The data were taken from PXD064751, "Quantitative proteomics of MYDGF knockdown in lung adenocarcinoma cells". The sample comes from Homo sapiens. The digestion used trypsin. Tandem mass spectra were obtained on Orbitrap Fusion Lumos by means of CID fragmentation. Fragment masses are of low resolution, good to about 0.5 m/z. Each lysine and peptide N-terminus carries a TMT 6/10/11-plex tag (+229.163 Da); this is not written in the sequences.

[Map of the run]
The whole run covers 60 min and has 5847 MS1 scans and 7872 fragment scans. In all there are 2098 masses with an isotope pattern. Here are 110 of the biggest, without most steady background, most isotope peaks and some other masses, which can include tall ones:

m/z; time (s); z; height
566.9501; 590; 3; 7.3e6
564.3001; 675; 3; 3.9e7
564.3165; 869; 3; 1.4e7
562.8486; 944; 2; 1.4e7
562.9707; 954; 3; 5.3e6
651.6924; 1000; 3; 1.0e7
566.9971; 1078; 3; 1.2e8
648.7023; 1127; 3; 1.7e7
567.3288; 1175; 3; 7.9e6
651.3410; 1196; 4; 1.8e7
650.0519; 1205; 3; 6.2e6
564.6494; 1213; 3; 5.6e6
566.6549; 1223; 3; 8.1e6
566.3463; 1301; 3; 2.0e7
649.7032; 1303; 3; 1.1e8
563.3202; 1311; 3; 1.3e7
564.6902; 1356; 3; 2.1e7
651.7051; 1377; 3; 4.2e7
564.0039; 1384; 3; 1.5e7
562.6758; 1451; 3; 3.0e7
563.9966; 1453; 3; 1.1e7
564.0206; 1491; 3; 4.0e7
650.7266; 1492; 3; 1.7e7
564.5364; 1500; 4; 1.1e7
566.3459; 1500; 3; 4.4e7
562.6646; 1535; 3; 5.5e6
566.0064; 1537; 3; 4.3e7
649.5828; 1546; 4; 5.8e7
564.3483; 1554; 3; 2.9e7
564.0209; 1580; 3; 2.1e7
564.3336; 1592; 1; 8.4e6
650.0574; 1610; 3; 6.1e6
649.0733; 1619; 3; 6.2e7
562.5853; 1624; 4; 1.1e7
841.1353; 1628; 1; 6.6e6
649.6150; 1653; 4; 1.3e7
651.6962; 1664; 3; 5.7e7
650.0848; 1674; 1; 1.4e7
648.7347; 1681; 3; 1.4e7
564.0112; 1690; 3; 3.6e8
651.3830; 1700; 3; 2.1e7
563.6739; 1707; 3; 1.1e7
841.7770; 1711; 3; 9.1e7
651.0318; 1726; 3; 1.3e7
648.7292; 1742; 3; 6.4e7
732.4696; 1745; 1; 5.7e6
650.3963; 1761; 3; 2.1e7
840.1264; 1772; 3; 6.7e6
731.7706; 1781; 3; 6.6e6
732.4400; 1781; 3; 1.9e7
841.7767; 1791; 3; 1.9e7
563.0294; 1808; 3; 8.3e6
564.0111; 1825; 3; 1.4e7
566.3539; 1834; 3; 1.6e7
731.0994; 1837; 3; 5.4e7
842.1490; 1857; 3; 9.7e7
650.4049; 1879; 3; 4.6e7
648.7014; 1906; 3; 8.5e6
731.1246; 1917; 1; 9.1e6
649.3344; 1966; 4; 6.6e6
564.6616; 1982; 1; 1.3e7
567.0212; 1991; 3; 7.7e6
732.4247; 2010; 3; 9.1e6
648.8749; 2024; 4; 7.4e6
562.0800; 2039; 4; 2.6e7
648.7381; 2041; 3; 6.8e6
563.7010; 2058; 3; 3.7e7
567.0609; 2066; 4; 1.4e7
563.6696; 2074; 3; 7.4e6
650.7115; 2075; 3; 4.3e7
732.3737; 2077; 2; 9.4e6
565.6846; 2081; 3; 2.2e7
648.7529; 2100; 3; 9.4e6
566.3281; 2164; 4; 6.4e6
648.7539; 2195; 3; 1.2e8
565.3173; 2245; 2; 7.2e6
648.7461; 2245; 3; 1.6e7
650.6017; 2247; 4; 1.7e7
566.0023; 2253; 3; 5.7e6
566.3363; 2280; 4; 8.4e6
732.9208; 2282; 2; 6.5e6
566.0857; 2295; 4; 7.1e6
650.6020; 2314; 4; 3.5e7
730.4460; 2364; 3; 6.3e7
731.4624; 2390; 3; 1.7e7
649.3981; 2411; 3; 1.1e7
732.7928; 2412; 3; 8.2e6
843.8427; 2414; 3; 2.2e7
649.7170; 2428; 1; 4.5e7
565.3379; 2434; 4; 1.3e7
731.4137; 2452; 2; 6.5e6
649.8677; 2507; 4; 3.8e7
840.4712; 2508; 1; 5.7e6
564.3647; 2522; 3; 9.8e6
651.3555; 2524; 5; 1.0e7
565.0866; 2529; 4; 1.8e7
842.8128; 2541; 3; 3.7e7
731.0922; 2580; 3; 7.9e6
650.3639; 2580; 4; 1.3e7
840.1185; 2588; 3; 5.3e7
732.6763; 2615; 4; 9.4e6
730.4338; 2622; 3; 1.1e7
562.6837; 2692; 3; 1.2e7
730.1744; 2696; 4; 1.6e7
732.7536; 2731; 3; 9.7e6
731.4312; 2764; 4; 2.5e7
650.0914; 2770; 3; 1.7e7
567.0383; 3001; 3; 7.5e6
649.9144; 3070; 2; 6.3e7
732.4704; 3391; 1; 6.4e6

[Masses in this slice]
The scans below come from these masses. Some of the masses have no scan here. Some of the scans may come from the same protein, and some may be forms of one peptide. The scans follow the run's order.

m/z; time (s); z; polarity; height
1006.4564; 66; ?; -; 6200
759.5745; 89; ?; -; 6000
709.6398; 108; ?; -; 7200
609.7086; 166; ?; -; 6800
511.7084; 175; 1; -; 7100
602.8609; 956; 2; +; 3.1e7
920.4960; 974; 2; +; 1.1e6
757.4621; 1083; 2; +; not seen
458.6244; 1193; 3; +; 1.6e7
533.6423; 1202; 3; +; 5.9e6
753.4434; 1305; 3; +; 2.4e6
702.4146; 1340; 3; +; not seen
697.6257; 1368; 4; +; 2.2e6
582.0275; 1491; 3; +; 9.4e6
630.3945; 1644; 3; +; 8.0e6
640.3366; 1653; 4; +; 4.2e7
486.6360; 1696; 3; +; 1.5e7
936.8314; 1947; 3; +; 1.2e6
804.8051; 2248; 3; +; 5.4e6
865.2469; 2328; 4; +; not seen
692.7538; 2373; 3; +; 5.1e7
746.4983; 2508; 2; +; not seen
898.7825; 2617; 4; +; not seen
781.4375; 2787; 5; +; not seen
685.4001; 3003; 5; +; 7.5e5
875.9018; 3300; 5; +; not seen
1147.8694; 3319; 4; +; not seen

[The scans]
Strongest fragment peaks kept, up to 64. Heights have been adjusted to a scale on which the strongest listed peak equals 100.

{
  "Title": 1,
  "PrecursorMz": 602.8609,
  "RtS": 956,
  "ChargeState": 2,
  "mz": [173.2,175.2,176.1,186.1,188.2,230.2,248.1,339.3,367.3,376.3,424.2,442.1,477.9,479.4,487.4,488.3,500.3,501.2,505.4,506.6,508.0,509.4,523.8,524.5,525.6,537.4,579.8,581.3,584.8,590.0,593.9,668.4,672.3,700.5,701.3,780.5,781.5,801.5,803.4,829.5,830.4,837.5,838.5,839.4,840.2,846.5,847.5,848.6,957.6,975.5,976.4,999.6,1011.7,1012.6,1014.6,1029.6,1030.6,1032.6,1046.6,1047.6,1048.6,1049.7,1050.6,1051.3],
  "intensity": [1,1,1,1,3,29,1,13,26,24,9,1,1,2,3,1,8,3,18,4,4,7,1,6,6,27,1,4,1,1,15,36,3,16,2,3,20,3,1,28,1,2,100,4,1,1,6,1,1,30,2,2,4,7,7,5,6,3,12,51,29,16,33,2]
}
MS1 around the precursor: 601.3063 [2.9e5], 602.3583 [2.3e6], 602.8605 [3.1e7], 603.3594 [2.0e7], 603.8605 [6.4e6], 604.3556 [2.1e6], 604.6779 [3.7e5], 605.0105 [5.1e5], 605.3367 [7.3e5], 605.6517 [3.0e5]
Peak identities: none
Peptide call: unknown

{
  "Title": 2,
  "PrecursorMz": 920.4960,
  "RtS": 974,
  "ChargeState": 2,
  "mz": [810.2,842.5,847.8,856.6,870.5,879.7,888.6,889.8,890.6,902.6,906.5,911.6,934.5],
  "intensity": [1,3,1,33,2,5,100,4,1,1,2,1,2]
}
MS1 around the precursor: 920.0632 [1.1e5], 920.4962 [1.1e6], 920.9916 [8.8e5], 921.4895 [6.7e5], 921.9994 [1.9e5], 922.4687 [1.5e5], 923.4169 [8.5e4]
Peak identities:
  906.5 b4
  888.6 b4-18
Peptide call: GKM(+15.99)DM(+15.99)EEIIQR (0.60)
From: Polyadenylate-binding protein-interacting protein 1 (PAIP1, Q9H074), if the peptide is right

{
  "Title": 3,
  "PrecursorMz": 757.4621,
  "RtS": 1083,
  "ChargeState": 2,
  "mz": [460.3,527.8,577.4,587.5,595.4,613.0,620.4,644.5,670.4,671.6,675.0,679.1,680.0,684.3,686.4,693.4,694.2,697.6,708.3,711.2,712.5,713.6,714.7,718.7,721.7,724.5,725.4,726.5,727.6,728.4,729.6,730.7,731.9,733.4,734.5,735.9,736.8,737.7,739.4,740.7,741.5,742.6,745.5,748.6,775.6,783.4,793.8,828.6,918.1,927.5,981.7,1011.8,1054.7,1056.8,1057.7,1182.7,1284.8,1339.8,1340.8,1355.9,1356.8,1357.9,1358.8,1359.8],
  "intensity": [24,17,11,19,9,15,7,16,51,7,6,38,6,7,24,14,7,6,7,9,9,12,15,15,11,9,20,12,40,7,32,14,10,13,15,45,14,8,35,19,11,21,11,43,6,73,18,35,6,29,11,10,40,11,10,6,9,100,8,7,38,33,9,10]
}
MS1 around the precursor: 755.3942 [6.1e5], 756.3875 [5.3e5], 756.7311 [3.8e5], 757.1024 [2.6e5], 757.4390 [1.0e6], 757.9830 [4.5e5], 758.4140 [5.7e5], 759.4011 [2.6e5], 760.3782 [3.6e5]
Peak identities:
  460.3 y4
  686.4 y6 +PE
  927.5 y9 +GLA
  587.5 b1 +K
  644.5 b2 +G
  828.6 b4 +LA
  1054.7 b6 +PE
  577.4 b7^2 +V
  613.0 b8^2 +A
  1339.8 b9 +D
  670.4 b9^2
  729.6 a3
  748.6 parent-18^2
  1340.8 b9 isotope
Peptide call: KGLAPEVADR (0.99)
From: Histidine--tRNA ligase, mitochondrial (HARS2, P49590) (or a close relative)

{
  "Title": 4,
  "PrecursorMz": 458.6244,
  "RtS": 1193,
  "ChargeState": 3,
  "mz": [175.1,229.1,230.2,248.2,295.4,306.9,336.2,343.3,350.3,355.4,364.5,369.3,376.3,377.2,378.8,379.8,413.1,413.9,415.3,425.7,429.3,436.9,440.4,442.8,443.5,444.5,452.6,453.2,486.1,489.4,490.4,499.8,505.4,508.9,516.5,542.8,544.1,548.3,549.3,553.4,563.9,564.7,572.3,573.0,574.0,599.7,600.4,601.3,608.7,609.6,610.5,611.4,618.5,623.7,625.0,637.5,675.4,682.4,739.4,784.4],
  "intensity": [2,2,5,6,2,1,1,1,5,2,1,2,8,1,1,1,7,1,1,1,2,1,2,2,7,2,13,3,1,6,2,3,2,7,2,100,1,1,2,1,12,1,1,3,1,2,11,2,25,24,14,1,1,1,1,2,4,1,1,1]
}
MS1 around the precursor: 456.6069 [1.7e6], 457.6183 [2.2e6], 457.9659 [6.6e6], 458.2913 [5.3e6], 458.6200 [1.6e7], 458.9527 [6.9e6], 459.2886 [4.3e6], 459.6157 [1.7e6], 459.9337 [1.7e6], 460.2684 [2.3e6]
Peak identities:
  376.3 y1 +K
  489.4 y2 +L
  675.4 y4 +GE
  350.3 b4^2
  443.5 b6^2 +GE
  499.8 b7^2 +L
  600.4 y3-18
  429.3 a2
  452.6 parent-18^3
  377.2 y1 isotope
  490.4 y2 isotope
  601.3 y3-18 isotope
Peptide call: ARLEGELK (0.75)
From: GRIP and coiled-coil domain-containing protein 1 (GCC1, Q96CN9), if the peptide is right

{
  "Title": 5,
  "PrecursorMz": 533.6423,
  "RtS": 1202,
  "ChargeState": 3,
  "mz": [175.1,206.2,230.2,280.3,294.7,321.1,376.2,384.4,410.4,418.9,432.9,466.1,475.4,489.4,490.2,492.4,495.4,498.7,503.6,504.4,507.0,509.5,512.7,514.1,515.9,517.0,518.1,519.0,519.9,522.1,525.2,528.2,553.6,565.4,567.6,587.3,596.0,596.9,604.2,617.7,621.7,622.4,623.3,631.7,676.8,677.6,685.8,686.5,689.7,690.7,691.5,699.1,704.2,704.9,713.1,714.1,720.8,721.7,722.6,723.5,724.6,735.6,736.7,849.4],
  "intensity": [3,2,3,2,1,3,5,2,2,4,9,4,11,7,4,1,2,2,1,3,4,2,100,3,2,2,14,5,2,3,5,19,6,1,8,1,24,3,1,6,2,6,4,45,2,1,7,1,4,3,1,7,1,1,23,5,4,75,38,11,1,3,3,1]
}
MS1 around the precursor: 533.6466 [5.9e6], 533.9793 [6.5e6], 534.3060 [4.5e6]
Peak identities:
  175.1 y1 +R
  466.1 y4 +GAY
  735.6 y7 +LGV
  507.0 y9^2 +M(+31.99)N
  432.9 b3^2 +KM(+31.99)N
  489.4 b4^2 +L
  518.1 b5^2 +G
  567.6 b6^2 +V
  596.0 b7^2 +G
  631.7 b8^2 +A
  713.1 b9^2 +Y
  321.1 y2-17
Peptide call: KM(+31.99)NLGVGAYR (0.90)
From: Aspartate aminotransferase, mitochondrial (GOT2, P00505)

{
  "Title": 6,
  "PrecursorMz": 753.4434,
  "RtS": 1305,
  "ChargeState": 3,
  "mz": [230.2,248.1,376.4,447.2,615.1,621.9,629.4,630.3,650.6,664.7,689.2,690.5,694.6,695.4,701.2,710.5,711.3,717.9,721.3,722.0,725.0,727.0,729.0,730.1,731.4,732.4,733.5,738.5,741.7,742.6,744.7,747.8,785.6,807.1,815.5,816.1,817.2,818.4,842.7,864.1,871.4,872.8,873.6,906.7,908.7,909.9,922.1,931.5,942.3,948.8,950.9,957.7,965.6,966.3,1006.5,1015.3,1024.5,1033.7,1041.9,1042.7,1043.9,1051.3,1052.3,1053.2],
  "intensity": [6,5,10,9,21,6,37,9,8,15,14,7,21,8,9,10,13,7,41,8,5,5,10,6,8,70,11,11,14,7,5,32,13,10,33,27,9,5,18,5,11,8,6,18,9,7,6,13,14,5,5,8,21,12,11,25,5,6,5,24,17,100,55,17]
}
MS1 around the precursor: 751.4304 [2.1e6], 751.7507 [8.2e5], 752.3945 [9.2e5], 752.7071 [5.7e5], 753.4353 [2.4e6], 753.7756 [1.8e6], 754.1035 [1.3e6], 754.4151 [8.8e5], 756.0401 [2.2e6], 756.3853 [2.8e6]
Peak identities:
  376.4 y1 +K
  447.2 y2 +A
  689.2 y4 +NQ
  931.5 y6 +NQ
  694.6 y8^2 +KV
  815.5 y10^2 +IE
  908.7 y12^2 +AD
  965.6 y13^2 +N
  629.4 b4
  871.4 b6 +IE
  615.1 b7^2 +K
  664.7 b8^2 +V
  721.3 b9^2 +N
  785.6 b10^2 +Q
  842.7 b11^2 +N
  906.7 b12^2 +Q
  942.3 b13^2 +A
  864.1 y11-18^2
  747.8 parent-18^3
  630.3 b4 isotope
Peptide call: VNADIEKVNQNQAK (0.99)
From: Sterol-4-alpha-carboxylate 3-dehydrogenase, decarboxylating (NSDHL, Q15738)

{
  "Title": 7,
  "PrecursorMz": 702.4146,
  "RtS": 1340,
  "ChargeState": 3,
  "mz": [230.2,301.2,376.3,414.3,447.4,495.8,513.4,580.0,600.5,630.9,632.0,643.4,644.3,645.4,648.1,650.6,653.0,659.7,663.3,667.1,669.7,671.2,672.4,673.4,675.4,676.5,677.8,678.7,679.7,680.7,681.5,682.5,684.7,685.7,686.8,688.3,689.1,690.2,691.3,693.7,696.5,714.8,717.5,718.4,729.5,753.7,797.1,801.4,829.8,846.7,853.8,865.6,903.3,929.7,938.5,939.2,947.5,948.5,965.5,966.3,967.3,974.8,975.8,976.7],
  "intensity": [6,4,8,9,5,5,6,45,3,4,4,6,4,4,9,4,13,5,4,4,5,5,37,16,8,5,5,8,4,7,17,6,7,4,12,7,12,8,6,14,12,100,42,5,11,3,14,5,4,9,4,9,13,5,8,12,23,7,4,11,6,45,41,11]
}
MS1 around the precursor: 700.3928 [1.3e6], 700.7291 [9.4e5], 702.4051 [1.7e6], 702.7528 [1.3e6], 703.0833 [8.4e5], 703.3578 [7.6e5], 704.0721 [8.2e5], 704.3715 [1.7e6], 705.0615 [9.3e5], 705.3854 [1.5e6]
Peak identities:
  376.3 y1 +K
  447.4 y2 +A
  672.4 y4 +PQ
  801.4 y5 +E
  580.0 y6^2 +K
  689.1 y7^2 +W(+31.99)
  753.7 y8^2 +E
  797.1 y9^2 +S
  846.7 y10^2 +V
  903.3 y11^2 +L
  301.2 b1 +A
  414.3 b2 +L
  513.4 b3 +V
  600.5 b4 +S
  729.5 b5 +E
  947.5 b6 +W(+31.99)
  653.0 b7^2 +K
  717.5 b8^2 +E
  865.6 b11^2 +PQA
  696.5 parent-18^3
  673.4 y4 isotope
  948.5 b6 isotope
Peptide call: ALVSEW(+31.99)KEPQAK (0.90)
From: DNA damage-binding protein 1 (DDB1, Q16531)

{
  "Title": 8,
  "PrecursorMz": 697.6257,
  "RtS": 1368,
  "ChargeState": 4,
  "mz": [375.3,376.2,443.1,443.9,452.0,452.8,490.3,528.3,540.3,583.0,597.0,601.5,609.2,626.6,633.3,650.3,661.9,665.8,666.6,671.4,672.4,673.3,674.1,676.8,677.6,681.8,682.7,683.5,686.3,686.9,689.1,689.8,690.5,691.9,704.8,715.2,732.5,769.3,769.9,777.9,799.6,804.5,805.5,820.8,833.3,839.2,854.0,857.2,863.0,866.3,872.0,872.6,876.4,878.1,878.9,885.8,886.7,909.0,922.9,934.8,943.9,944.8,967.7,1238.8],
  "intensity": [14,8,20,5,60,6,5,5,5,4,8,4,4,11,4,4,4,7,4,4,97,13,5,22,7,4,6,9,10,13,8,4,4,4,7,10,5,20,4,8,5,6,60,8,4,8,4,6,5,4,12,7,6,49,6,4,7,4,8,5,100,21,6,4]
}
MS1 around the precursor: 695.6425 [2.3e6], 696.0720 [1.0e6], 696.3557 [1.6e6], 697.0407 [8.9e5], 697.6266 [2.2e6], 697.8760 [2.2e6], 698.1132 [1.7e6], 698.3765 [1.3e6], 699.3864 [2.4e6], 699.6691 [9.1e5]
Peak identities:
  375.3 y3 +TVR
  490.3 y4 +D
  452.0 y7^2 +QRQ
  626.6 y10^2 +AYD
  820.8 y18^3
  769.3 b9^2
  804.5 b10^2 +A
  943.9 b12^2 +YD
  805.5 b16^3
  872.0 b18^3 +TV
Peptide call: VEKYTISQEAYDQRQDTVR (0.99)
From: Tubulin-folding cofactor B (TBCB, Q99426)

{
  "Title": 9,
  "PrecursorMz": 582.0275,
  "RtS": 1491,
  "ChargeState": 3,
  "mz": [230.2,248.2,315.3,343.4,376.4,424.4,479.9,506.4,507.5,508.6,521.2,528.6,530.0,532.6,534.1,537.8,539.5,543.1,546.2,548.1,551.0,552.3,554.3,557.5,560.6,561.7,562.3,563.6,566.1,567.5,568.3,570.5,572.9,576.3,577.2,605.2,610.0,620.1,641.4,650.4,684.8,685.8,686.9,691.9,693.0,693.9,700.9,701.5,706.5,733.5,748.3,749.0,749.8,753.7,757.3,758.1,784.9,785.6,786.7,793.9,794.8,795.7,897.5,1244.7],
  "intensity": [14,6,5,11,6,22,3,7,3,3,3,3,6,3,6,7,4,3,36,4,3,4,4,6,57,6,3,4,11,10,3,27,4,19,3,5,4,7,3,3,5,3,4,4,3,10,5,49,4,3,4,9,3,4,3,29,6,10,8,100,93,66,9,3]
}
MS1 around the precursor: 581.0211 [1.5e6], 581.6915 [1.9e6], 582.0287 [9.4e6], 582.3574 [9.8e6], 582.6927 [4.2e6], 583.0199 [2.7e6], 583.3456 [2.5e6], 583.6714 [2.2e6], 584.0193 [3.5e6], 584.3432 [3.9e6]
Peak identities:
  376.4 y1 +K
  733.5 y2 +K
  424.4 y3^2 +N
  570.5 y5^2 +YE
  620.1 y6^2 +V
  701.5 y7^2 +Y
  343.4 b1 +I
  897.5 b5
  315.3 a1
  576.3 parent-18^3
Peptide call: IYVYENKK (0.99)
From: Ankyrin repeat and LEM domain-containing protein 2 (ANKLE2, Q86XL3)

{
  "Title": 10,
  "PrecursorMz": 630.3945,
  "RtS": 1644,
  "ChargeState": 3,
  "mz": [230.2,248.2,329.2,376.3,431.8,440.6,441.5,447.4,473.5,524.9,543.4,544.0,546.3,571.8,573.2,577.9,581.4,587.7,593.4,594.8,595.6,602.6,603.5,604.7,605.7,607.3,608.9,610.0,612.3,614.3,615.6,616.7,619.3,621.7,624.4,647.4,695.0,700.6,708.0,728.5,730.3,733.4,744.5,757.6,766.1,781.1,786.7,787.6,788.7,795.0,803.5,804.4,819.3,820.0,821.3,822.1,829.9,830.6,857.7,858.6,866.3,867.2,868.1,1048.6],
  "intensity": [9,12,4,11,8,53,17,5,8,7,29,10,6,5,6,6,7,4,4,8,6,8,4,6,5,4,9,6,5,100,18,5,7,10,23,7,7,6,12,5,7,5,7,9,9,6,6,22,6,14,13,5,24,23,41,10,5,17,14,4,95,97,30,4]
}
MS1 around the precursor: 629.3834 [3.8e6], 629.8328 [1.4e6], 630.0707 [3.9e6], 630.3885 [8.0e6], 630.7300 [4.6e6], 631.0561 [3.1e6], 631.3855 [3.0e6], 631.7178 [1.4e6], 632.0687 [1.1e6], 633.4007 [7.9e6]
Peak identities:
  376.3 y1 +K
  733.4 y2 +K
  1048.6 y5 +GEE
  581.4 y6^2 +L
  695.0 y8^2 +NL
  744.5 y9^2 +V
  795.0 y10^2 +T
  615.6 b4
  728.5 b5 +L
  757.6 b10^2
  440.6 b7-18^2
  473.5 a3
  624.4 parent-18^3
  616.7 b4 isotope
Peptide call: ATVNLLGEEKK (0.85)
From: Receptor expression-enhancing protein 5 (REEP5, Q00765)

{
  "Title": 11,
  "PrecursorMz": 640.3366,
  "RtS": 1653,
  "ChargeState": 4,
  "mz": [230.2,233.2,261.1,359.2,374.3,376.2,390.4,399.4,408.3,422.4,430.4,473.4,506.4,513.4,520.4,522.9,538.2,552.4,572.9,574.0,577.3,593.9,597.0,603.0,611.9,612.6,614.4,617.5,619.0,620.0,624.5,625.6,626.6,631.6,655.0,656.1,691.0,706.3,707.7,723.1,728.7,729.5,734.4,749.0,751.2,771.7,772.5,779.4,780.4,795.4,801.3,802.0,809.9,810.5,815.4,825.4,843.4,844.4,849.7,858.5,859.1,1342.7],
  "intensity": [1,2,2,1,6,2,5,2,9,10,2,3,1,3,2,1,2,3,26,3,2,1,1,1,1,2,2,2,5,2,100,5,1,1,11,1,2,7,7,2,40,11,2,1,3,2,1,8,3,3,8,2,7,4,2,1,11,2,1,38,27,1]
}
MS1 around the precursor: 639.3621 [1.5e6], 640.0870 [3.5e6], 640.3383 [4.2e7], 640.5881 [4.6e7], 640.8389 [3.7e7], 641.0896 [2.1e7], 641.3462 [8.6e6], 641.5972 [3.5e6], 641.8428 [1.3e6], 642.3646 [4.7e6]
Peak identities:
  374.3 y3 +QAR
  473.4 y6^2 +VKD
  655.0 y9^2 +YTV
  728.7 y10^2 +F
  809.9 y11^2 +Y
  858.5 y12^2 +P
  572.9 y12^3
  706.3 b4
  843.4 b5 +H
  422.4 b5^2
  552.4 b7^2 +PY
  707.7 b9^2 +FY
  801.3 y11-18^2 or y11-17^2
  844.4 b5 isotope
Peptide call: EAM(+15.99)EHPYFYTVVKDQAR (0.99)
From: Casein kinase II subunit alpha (CSNK2A1, P68400) (or a close relative)

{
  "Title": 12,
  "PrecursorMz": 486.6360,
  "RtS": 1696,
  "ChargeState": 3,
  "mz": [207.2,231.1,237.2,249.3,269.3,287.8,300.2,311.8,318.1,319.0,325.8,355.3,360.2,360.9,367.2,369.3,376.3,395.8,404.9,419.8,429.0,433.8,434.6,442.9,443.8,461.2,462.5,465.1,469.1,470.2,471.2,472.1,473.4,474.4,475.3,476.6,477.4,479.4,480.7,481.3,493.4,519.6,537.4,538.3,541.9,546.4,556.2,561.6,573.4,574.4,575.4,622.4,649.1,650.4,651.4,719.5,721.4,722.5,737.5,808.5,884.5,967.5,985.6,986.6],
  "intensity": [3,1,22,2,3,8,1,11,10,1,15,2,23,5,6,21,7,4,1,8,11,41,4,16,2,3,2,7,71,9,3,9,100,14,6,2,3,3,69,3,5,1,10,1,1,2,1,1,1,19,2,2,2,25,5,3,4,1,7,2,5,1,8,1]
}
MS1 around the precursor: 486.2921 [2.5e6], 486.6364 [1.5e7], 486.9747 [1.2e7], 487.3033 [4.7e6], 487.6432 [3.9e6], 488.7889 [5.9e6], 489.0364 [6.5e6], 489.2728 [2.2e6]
Peak identities:
  376.3 y1 +K
  473.4 y2 +P
  237.2 y2^2
  574.4 y3 +T
  287.8 y3^2
  721.4 y4 +F
  808.5 y5 +S
  461.2 y6^2 +I
  367.2 b1 +H
  537.4 b3 +IG
  269.3 b3^2
  650.4 b4 +I
  325.8 b4^2
  737.5 b5 +S
  369.3 b5^2
  884.5 b6 +F
  442.9 b6^2
  985.6 b7 +T
  493.4 b7^2
  395.8 y5-18^2
  719.5 b5-18
  360.2 b5-18^2
  433.8 b6-18^2
  480.7 parent-18^3
  474.4 y2 isotope
  538.3 b3 isotope
  575.4 y3 isotope
  651.4 b4 isotope
  722.5 y4 isotope
  986.6 b7 isotope
Peptide call: HIGISFTPK (0.99)
From: Filamin-C (FLNC, Q14315)

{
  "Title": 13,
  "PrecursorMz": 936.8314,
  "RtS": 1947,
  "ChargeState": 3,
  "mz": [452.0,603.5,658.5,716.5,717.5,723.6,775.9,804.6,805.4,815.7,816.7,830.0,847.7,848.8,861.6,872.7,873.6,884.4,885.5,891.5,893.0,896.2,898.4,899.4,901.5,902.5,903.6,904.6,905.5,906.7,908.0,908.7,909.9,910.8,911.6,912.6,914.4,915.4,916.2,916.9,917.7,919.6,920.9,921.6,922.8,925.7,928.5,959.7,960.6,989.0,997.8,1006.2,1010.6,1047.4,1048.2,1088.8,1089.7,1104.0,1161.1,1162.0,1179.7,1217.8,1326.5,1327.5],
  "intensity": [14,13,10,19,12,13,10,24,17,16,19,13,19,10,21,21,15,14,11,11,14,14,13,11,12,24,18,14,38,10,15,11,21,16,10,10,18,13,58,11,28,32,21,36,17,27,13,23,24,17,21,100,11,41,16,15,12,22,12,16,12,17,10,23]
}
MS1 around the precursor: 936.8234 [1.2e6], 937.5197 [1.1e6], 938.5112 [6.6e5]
Peak identities:
  603.5 y3 +NLK
  716.5 y4 +I
  815.7 y5 +V
  872.7 y6 +G
  959.7 y7 +S
  1088.8 y8 +E
  1162.0 y18^2
  902.5 b6
  452.0 b6^2
  658.5 b9^2 +LYH
  804.6 b11^2 +EM(+31.99)
  925.7 b13^2 +IE
  997.8 b15^2 +SG
  1047.4 b16^2 +V
  884.4 b6-18
  717.5 y4 isotope
  1089.7 y8 isotope
Peptide call: TREGNDLYHEM(+31.99)IESGVINLK (0.85)
From: ATP synthase F(1) complex subunit beta, mitochondrial (ATP5F1B, P06576)

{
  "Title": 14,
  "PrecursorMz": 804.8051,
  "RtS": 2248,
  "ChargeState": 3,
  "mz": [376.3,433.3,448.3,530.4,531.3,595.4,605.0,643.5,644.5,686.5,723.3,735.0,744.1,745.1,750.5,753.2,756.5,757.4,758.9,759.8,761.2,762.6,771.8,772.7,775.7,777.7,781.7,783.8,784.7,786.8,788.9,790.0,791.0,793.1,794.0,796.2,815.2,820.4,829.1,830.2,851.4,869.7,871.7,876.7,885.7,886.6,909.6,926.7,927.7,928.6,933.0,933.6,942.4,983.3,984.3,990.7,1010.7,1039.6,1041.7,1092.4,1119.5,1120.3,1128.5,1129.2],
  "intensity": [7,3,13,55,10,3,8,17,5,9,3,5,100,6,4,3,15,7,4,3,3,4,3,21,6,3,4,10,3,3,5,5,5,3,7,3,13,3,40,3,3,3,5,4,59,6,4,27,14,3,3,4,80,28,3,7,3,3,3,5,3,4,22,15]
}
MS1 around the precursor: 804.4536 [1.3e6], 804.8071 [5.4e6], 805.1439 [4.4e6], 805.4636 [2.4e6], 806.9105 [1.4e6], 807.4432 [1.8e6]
Peak identities:
  376.3 y1 +K
  433.3 y2 +G
  530.4 y3 +P
  643.5 y4 +L
  756.5 y5 +I
  869.7 y6 +I
  926.7 y7 +G
  1041.7 y8 +D
  781.7 y10^2 +KY
  983.3 y13^2 +FQQ
  448.3 b1 +W(+31.99)
  595.4 b2 +F
  723.3 b3 +Q
  851.4 b4 +Q
  686.5 b6^2 +KY
  744.1 b7^2 +D
  829.1 b9^2 +GI
  885.7 b10^2 +I
  942.4 b11^2 +L
  990.7 b12^2 +P
  772.7 b8^2 or y10-18^2
  531.3 y3 isotope
  644.5 y4 isotope
  757.4 y5 isotope
  927.7 y7 isotope
Peptide call: W(+31.99)FQQKYDGIILPGK (0.90)
From: Large ribosomal subunit protein uL5 (RPL11, P62913)

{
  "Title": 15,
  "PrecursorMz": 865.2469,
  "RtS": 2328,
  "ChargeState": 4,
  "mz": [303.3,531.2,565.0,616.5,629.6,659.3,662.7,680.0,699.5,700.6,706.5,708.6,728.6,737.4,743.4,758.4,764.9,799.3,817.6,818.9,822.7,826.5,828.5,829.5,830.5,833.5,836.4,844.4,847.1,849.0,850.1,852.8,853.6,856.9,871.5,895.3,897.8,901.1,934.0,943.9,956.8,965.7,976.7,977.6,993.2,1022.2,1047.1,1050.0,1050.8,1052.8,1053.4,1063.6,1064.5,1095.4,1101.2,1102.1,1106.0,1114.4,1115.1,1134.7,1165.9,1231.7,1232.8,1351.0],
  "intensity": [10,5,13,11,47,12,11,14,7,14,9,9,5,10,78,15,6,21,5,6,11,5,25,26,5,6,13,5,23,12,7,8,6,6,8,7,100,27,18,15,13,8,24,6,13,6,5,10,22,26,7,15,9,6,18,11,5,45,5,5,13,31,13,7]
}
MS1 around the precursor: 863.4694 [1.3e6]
Peak identities:
  303.3 y3 +GAR
  531.2 y5 +LN(+0.98)
  659.3 y6 +Q
  758.4 y7 +V
  829.5 y8 +A
  1063.6 y10 +SF
  1134.7 y11 +A
  1231.7 y12 +P
  616.5 y12^2
  737.4 y14^2 +NQ
  965.7 y16^2 +KV
  1022.2 y17^2 +L
  1050.8 y18^2 +G
  1101.2 y19^2 +T
  1165.9 y20^2 +E
  699.5 b4
  565.0 b8^2
  629.6 b9^2 +E
  680.0 b10^2 +T
  708.6 b11^2 +G
  764.9 b12^2 +L
  943.9 b13^2 +K
  993.2 b14^2 +V
  662.7 b14^3
  1114.4 b16^2 +NQ
  743.4 b16^3
  799.3 b18^3 +PA
  828.5 b19^3 +S
  1351.0 b21^2 +FA
  901.1 b21^3
  934.0 b22^3 +V
  1052.8 b25^3 +QLN(+0.98)
  956.8 y16-18^2
  976.7 y9 or b23^3
  830.5 y8 isotope
  1064.5 y10 isotope
  1232.8 y12 isotope
Peptide call: RLTVTSLQETGLKVNQPASFAVQLN(+0.98)GAR (0.95)
From: Filamin-C (FLNC, Q14315)

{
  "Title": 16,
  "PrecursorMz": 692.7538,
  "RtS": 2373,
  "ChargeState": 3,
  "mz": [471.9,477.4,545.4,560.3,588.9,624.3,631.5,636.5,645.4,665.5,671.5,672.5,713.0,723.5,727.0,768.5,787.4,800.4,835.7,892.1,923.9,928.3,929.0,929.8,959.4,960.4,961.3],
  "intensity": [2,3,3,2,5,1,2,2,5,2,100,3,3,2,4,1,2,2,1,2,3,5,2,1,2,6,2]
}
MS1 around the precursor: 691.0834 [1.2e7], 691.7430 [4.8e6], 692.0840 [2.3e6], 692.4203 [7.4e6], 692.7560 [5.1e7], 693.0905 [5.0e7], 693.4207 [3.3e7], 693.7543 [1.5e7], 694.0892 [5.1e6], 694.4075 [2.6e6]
Peak identities:
  477.4 y2 +TK
  545.4 b5^2
  588.9 b6^2 +S
  645.4 b7^2 +I
  727.0 b8^2 +Y
Peptide call: LIKEFSIYM(+15.99)TK (0.90)
From: Aspartate aminotransferase, mitochondrial (GOT2, P00505)

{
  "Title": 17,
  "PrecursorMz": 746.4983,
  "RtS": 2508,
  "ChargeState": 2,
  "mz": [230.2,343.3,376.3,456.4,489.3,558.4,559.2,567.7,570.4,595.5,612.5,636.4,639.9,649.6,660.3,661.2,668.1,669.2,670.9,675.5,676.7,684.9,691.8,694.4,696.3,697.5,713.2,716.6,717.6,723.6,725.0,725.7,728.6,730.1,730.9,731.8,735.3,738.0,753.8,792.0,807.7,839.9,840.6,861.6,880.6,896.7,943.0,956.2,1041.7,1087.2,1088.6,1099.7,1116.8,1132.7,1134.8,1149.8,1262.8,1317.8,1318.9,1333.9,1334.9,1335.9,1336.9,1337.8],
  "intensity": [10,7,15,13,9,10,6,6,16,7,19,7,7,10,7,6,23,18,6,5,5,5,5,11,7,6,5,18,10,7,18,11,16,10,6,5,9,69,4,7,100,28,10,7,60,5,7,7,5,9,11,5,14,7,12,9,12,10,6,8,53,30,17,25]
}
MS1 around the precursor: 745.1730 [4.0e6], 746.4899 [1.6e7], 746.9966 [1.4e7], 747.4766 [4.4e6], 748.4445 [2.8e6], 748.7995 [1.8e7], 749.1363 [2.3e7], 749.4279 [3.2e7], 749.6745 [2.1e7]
Peak identities:
  376.3 y1 +K
  489.3 y2 +L
  636.4 y3 +F
  880.6 y5 +PF
  1149.8 y7 +IR
  343.3 b1 +I
  456.4 b2 +I
  612.5 b3 +R
  1116.8 b7
  1132.7 y7-17
  595.5 b3-17
  1099.7 b7-17
Peptide call: IIRPFFLK (0.98)
From: Receptor expression-enhancing protein 5 (REEP5, Q00765)

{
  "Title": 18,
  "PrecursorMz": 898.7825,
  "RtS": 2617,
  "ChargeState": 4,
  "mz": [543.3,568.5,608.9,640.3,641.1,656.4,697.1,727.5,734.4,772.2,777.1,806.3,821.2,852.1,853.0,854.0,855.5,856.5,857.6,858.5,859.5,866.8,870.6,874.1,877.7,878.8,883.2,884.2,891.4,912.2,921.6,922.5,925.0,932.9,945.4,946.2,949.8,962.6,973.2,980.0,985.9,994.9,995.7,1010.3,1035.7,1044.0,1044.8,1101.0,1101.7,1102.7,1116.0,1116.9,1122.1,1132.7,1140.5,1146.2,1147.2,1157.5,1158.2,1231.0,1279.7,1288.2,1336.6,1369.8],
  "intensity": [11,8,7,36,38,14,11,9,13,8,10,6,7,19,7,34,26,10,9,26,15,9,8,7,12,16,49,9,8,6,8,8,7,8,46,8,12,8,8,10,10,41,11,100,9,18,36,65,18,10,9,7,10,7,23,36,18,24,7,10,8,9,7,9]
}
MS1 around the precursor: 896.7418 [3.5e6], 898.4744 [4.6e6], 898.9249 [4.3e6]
Peak identities:
  608.9 y9^2
  994.9 y14^2
  1044.0 y15^2 +V
  1101.0 y16^2 +L
  734.4 y16^3
  1157.5 y17^2 +I
  1231.0 y18^2 +F
  1288.2 y19^2 +N
  1369.8 y20^2 +Y
  543.3 b3 +NAQ
  656.4 b4 +L
  727.5 b5 +A
  855.5 b6 +Q
  1132.7 b8 +YN
  1279.7 b9 +F
  640.3 b9^2
  945.4 y13^2 or b15^2
  856.5 b6 isotope
Peptide call: NAQLAQYNFILVVGEKEKISGTVNIR (0.99)
From: Threonine--tRNA ligase 1, cytoplasmic (TARS1, P26639)

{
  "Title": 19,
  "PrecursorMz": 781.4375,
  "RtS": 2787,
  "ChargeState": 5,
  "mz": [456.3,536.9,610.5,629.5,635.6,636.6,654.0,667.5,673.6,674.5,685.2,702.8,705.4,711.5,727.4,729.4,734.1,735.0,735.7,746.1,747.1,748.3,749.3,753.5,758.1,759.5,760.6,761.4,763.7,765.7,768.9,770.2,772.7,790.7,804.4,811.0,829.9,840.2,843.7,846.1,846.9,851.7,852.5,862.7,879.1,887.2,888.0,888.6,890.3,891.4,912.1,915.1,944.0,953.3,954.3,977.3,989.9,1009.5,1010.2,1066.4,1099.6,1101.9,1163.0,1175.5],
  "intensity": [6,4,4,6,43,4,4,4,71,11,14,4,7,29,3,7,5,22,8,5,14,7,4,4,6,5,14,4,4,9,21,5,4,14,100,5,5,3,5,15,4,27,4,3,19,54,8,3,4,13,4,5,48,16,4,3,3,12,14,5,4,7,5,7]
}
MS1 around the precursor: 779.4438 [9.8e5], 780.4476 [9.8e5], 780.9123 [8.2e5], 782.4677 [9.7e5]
Peak identities:
  456.3 y4
  635.6 y9^2
  685.2 y10^2 +V
  851.7 y12^2 +FW
  887.2 y13^2 +A
  804.4 y20^3
  747.1 b9^2
  790.7 b10^2 +S
  953.3 b14^2
  1009.5 b15^2 +I
  944.0 y14^2 or b14-18^2
Peptide call: ISGIKDFSWSPGGNIIAFWVPEDKDIPAR (0.99)
From: Eukaryotic translation initiation factor 3 subunit B (EIF3B, P55884)

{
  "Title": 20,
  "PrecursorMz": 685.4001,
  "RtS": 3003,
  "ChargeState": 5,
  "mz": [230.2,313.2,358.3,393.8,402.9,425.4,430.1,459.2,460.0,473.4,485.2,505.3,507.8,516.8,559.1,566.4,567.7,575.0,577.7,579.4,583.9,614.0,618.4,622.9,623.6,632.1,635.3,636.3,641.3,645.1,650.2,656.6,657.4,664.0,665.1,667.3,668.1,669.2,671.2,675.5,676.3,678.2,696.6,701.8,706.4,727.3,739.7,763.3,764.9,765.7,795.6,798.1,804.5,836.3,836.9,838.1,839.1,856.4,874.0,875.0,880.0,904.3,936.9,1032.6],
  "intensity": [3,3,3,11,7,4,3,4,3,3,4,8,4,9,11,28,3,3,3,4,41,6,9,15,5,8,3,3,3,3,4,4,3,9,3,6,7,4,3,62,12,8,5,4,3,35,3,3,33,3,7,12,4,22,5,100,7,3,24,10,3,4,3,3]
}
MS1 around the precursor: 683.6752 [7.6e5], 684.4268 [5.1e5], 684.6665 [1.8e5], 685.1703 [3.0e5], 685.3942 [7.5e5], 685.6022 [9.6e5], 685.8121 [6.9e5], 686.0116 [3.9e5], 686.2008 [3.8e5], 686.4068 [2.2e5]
Peak identities:
  838.1 y12^2
  559.1 y12^3
  678.2 y13^3 +K
  727.3 y14^3 +F
  764.9 y15^3 +I
  798.1 y16^3 +V
  836.3 y17^3 +D
  874.0 y18^3 +L
  485.2 b3 +ALA
  632.1 b4 +M(+15.99)
  804.5 b6 +TA
  1032.6 b8 +LD
  516.8 b8^2
  566.4 b9^2 +V
  622.9 b10^2 +I
  505.3 y2-18
Peptide call: ALAM(+15.99)TALDVIFKPELLEGIREDFK (0.90)
From: Xaa-Arg dipeptidase (PM20D2, Q8IYS1)

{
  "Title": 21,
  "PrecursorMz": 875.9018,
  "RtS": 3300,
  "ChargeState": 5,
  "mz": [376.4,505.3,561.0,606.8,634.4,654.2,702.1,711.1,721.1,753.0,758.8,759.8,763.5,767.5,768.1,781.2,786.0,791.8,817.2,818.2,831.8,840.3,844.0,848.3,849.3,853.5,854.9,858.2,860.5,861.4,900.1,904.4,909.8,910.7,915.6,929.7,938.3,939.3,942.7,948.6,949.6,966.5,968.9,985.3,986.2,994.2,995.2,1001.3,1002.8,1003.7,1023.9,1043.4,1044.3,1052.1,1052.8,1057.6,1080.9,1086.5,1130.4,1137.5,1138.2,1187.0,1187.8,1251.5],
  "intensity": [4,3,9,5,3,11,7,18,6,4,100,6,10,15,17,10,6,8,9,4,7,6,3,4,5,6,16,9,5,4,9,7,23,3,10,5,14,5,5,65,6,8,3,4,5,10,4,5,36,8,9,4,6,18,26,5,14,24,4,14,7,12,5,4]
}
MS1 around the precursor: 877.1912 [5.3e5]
Peak identities:
  376.4 y1 +K
  505.3 y2 +E
  634.4 y3 +E
  763.5 y4 +E
  561.0 y5^2 +K
  654.2 y6^2 +W
  711.1 y7^2 +N
  767.5 y8^2 +L
  817.2 y9^2 +V
  938.3 y11^2 +QN
  1002.8 y12^2 +E
  1052.1 y13^2 +V
  781.2 b10^2
  909.8 b13^2 +TGV
  1023.9 b15^2 +LD
  1080.9 b16^2 +N
  1137.5 b17^2 +L
  1187.0 b18^2 +V
Peptide call: VLESLGKDFLTGVLDNLVEQNVLNWKEEEK (0.99)
From: Caspase-4 (CASP4, P49662)

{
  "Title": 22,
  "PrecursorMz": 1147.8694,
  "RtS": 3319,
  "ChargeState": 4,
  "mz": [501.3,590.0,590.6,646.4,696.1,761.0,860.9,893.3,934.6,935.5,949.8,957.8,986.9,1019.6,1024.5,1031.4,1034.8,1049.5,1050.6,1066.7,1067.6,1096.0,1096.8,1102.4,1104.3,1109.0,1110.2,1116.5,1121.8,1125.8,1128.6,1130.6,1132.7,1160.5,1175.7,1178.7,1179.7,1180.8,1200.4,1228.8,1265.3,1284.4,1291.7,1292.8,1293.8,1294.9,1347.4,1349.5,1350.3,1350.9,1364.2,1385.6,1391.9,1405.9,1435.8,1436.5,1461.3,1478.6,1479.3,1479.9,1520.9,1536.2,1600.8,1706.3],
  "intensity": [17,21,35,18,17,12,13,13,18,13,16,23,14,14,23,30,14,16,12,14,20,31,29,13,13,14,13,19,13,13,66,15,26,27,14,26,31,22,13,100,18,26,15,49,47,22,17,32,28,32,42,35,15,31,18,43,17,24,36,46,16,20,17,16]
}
Peak identities:
  1066.7 y5
  1179.7 y6 +L
  590.6 y6^2
  893.3 y11^2
  949.8 y12^2 +I
  1096.0 y14^2 +EY
  1292.8 y17^2 +EHQ
  1349.5 y18^2 +L
  1479.3 y21^2 +STA
  1706.3 y25^2
  501.3 b3 +GVD
  934.6 b7
  1049.5 b8 +D
  1178.7 b9 +E
  1291.7 b10 +L
  1067.6 b18^2
  1200.4 b20^2 +HQ
  1160.5 b9-18
  1031.4 b8-18 or y13^2
  935.5 b7 isotope
  1050.6 b8 isotope
  1180.8 y6 isotope
Peptide call: GVDNTFADELVELSTALEHQEYITFLEDLKSFVK (0.90)
From: Complement component 1 Q subcomponent-binding protein, mitochondrial (C1QBP, Q07021)

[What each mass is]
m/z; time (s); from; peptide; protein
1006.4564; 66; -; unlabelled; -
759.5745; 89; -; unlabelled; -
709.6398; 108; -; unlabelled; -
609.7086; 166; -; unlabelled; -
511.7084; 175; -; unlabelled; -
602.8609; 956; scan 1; unlabelled; -
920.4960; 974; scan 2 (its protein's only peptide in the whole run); GKM(+15.99)DM(+15.99)EEIIQR (uncertain); PAIP1, if the peptide is right (rests on one peptide)
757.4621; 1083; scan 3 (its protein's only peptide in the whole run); KGLAPEVADR; HARS2 (or a close relative) (rests on one peptide)
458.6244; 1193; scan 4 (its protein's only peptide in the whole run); ARLEGELK (uncertain); GCC1, if the peptide is right (rests on one peptide)
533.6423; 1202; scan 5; KM(+31.99)NLGVGAYR; GOT2
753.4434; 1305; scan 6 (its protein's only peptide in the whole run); VNADIEKVNQNQAK; NSDHL (rests on one peptide)
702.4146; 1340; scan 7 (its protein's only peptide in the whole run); ALVSEW(+31.99)KEPQAK; DDB1 (rests on one peptide)
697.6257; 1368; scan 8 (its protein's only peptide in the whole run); VEKYTISQEAYDQRQDTVR; TBCB (rests on one peptide)
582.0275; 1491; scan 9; IYVYENKK; ANKLE2
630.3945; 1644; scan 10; ATVNLLGEEKK; REEP5
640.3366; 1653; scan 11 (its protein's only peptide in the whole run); EAM(+15.99)EHPYFYTVVKDQAR; CSNK2A1 (or a close relative) (rests on one peptide)
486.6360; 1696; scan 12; HIGISFTPK; FLNC
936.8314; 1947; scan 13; TREGNDLYHEM(+31.99)IESGVINLK; ATP5F1B
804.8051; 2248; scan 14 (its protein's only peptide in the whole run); W(+31.99)FQQKYDGIILPGK; RPL11 (rests on one peptide)
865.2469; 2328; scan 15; RLTVTSLQETGLKVNQPASFAVQLN(+0.98)GAR; FLNC
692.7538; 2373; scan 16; LIKEFSIYM(+15.99)TK; GOT2
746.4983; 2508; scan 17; IIRPFFLK; REEP5
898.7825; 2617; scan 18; NAQLAQYNFILVVGEKEKISGTVNIR; TARS1
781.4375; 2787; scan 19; ISGIKDFSWSPGGNIIAFWVPEDKDIPAR; EIF3B
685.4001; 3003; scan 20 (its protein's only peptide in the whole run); ALAM(+15.99)TALDVIFKPELLEGIREDFK; PM20D2 (rests on one peptide)
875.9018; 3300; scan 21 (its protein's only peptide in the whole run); VLESLGKDFLTGVLDNLVEQNVLNWKEEEK; CASP4 (rests on one peptide)
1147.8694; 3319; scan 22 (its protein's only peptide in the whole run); GVDNTFADELVELSTALEHQEYITFLEDLKSFVK; C1QBP (rests on one peptide)

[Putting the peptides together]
- Scans 5 and 16: 2 peptides of Aspartate aminotransferase, mitochondrial (GOT2, P00505). These scans cover residues 59-68 and 394-404 of its 430 residues.
- Scans 10 and 17: 2 peptides of Receptor expression-enhancing protein 5 (REEP5, Q00765). These scans cover residues 140-147 and 177-187 of its 189 residues.
- Scans 12 and 15: 2 peptides of Filamin-C (FLNC, Q14315). These scans cover residues 2000-2008 and 2410-2437 of its 2725 residues.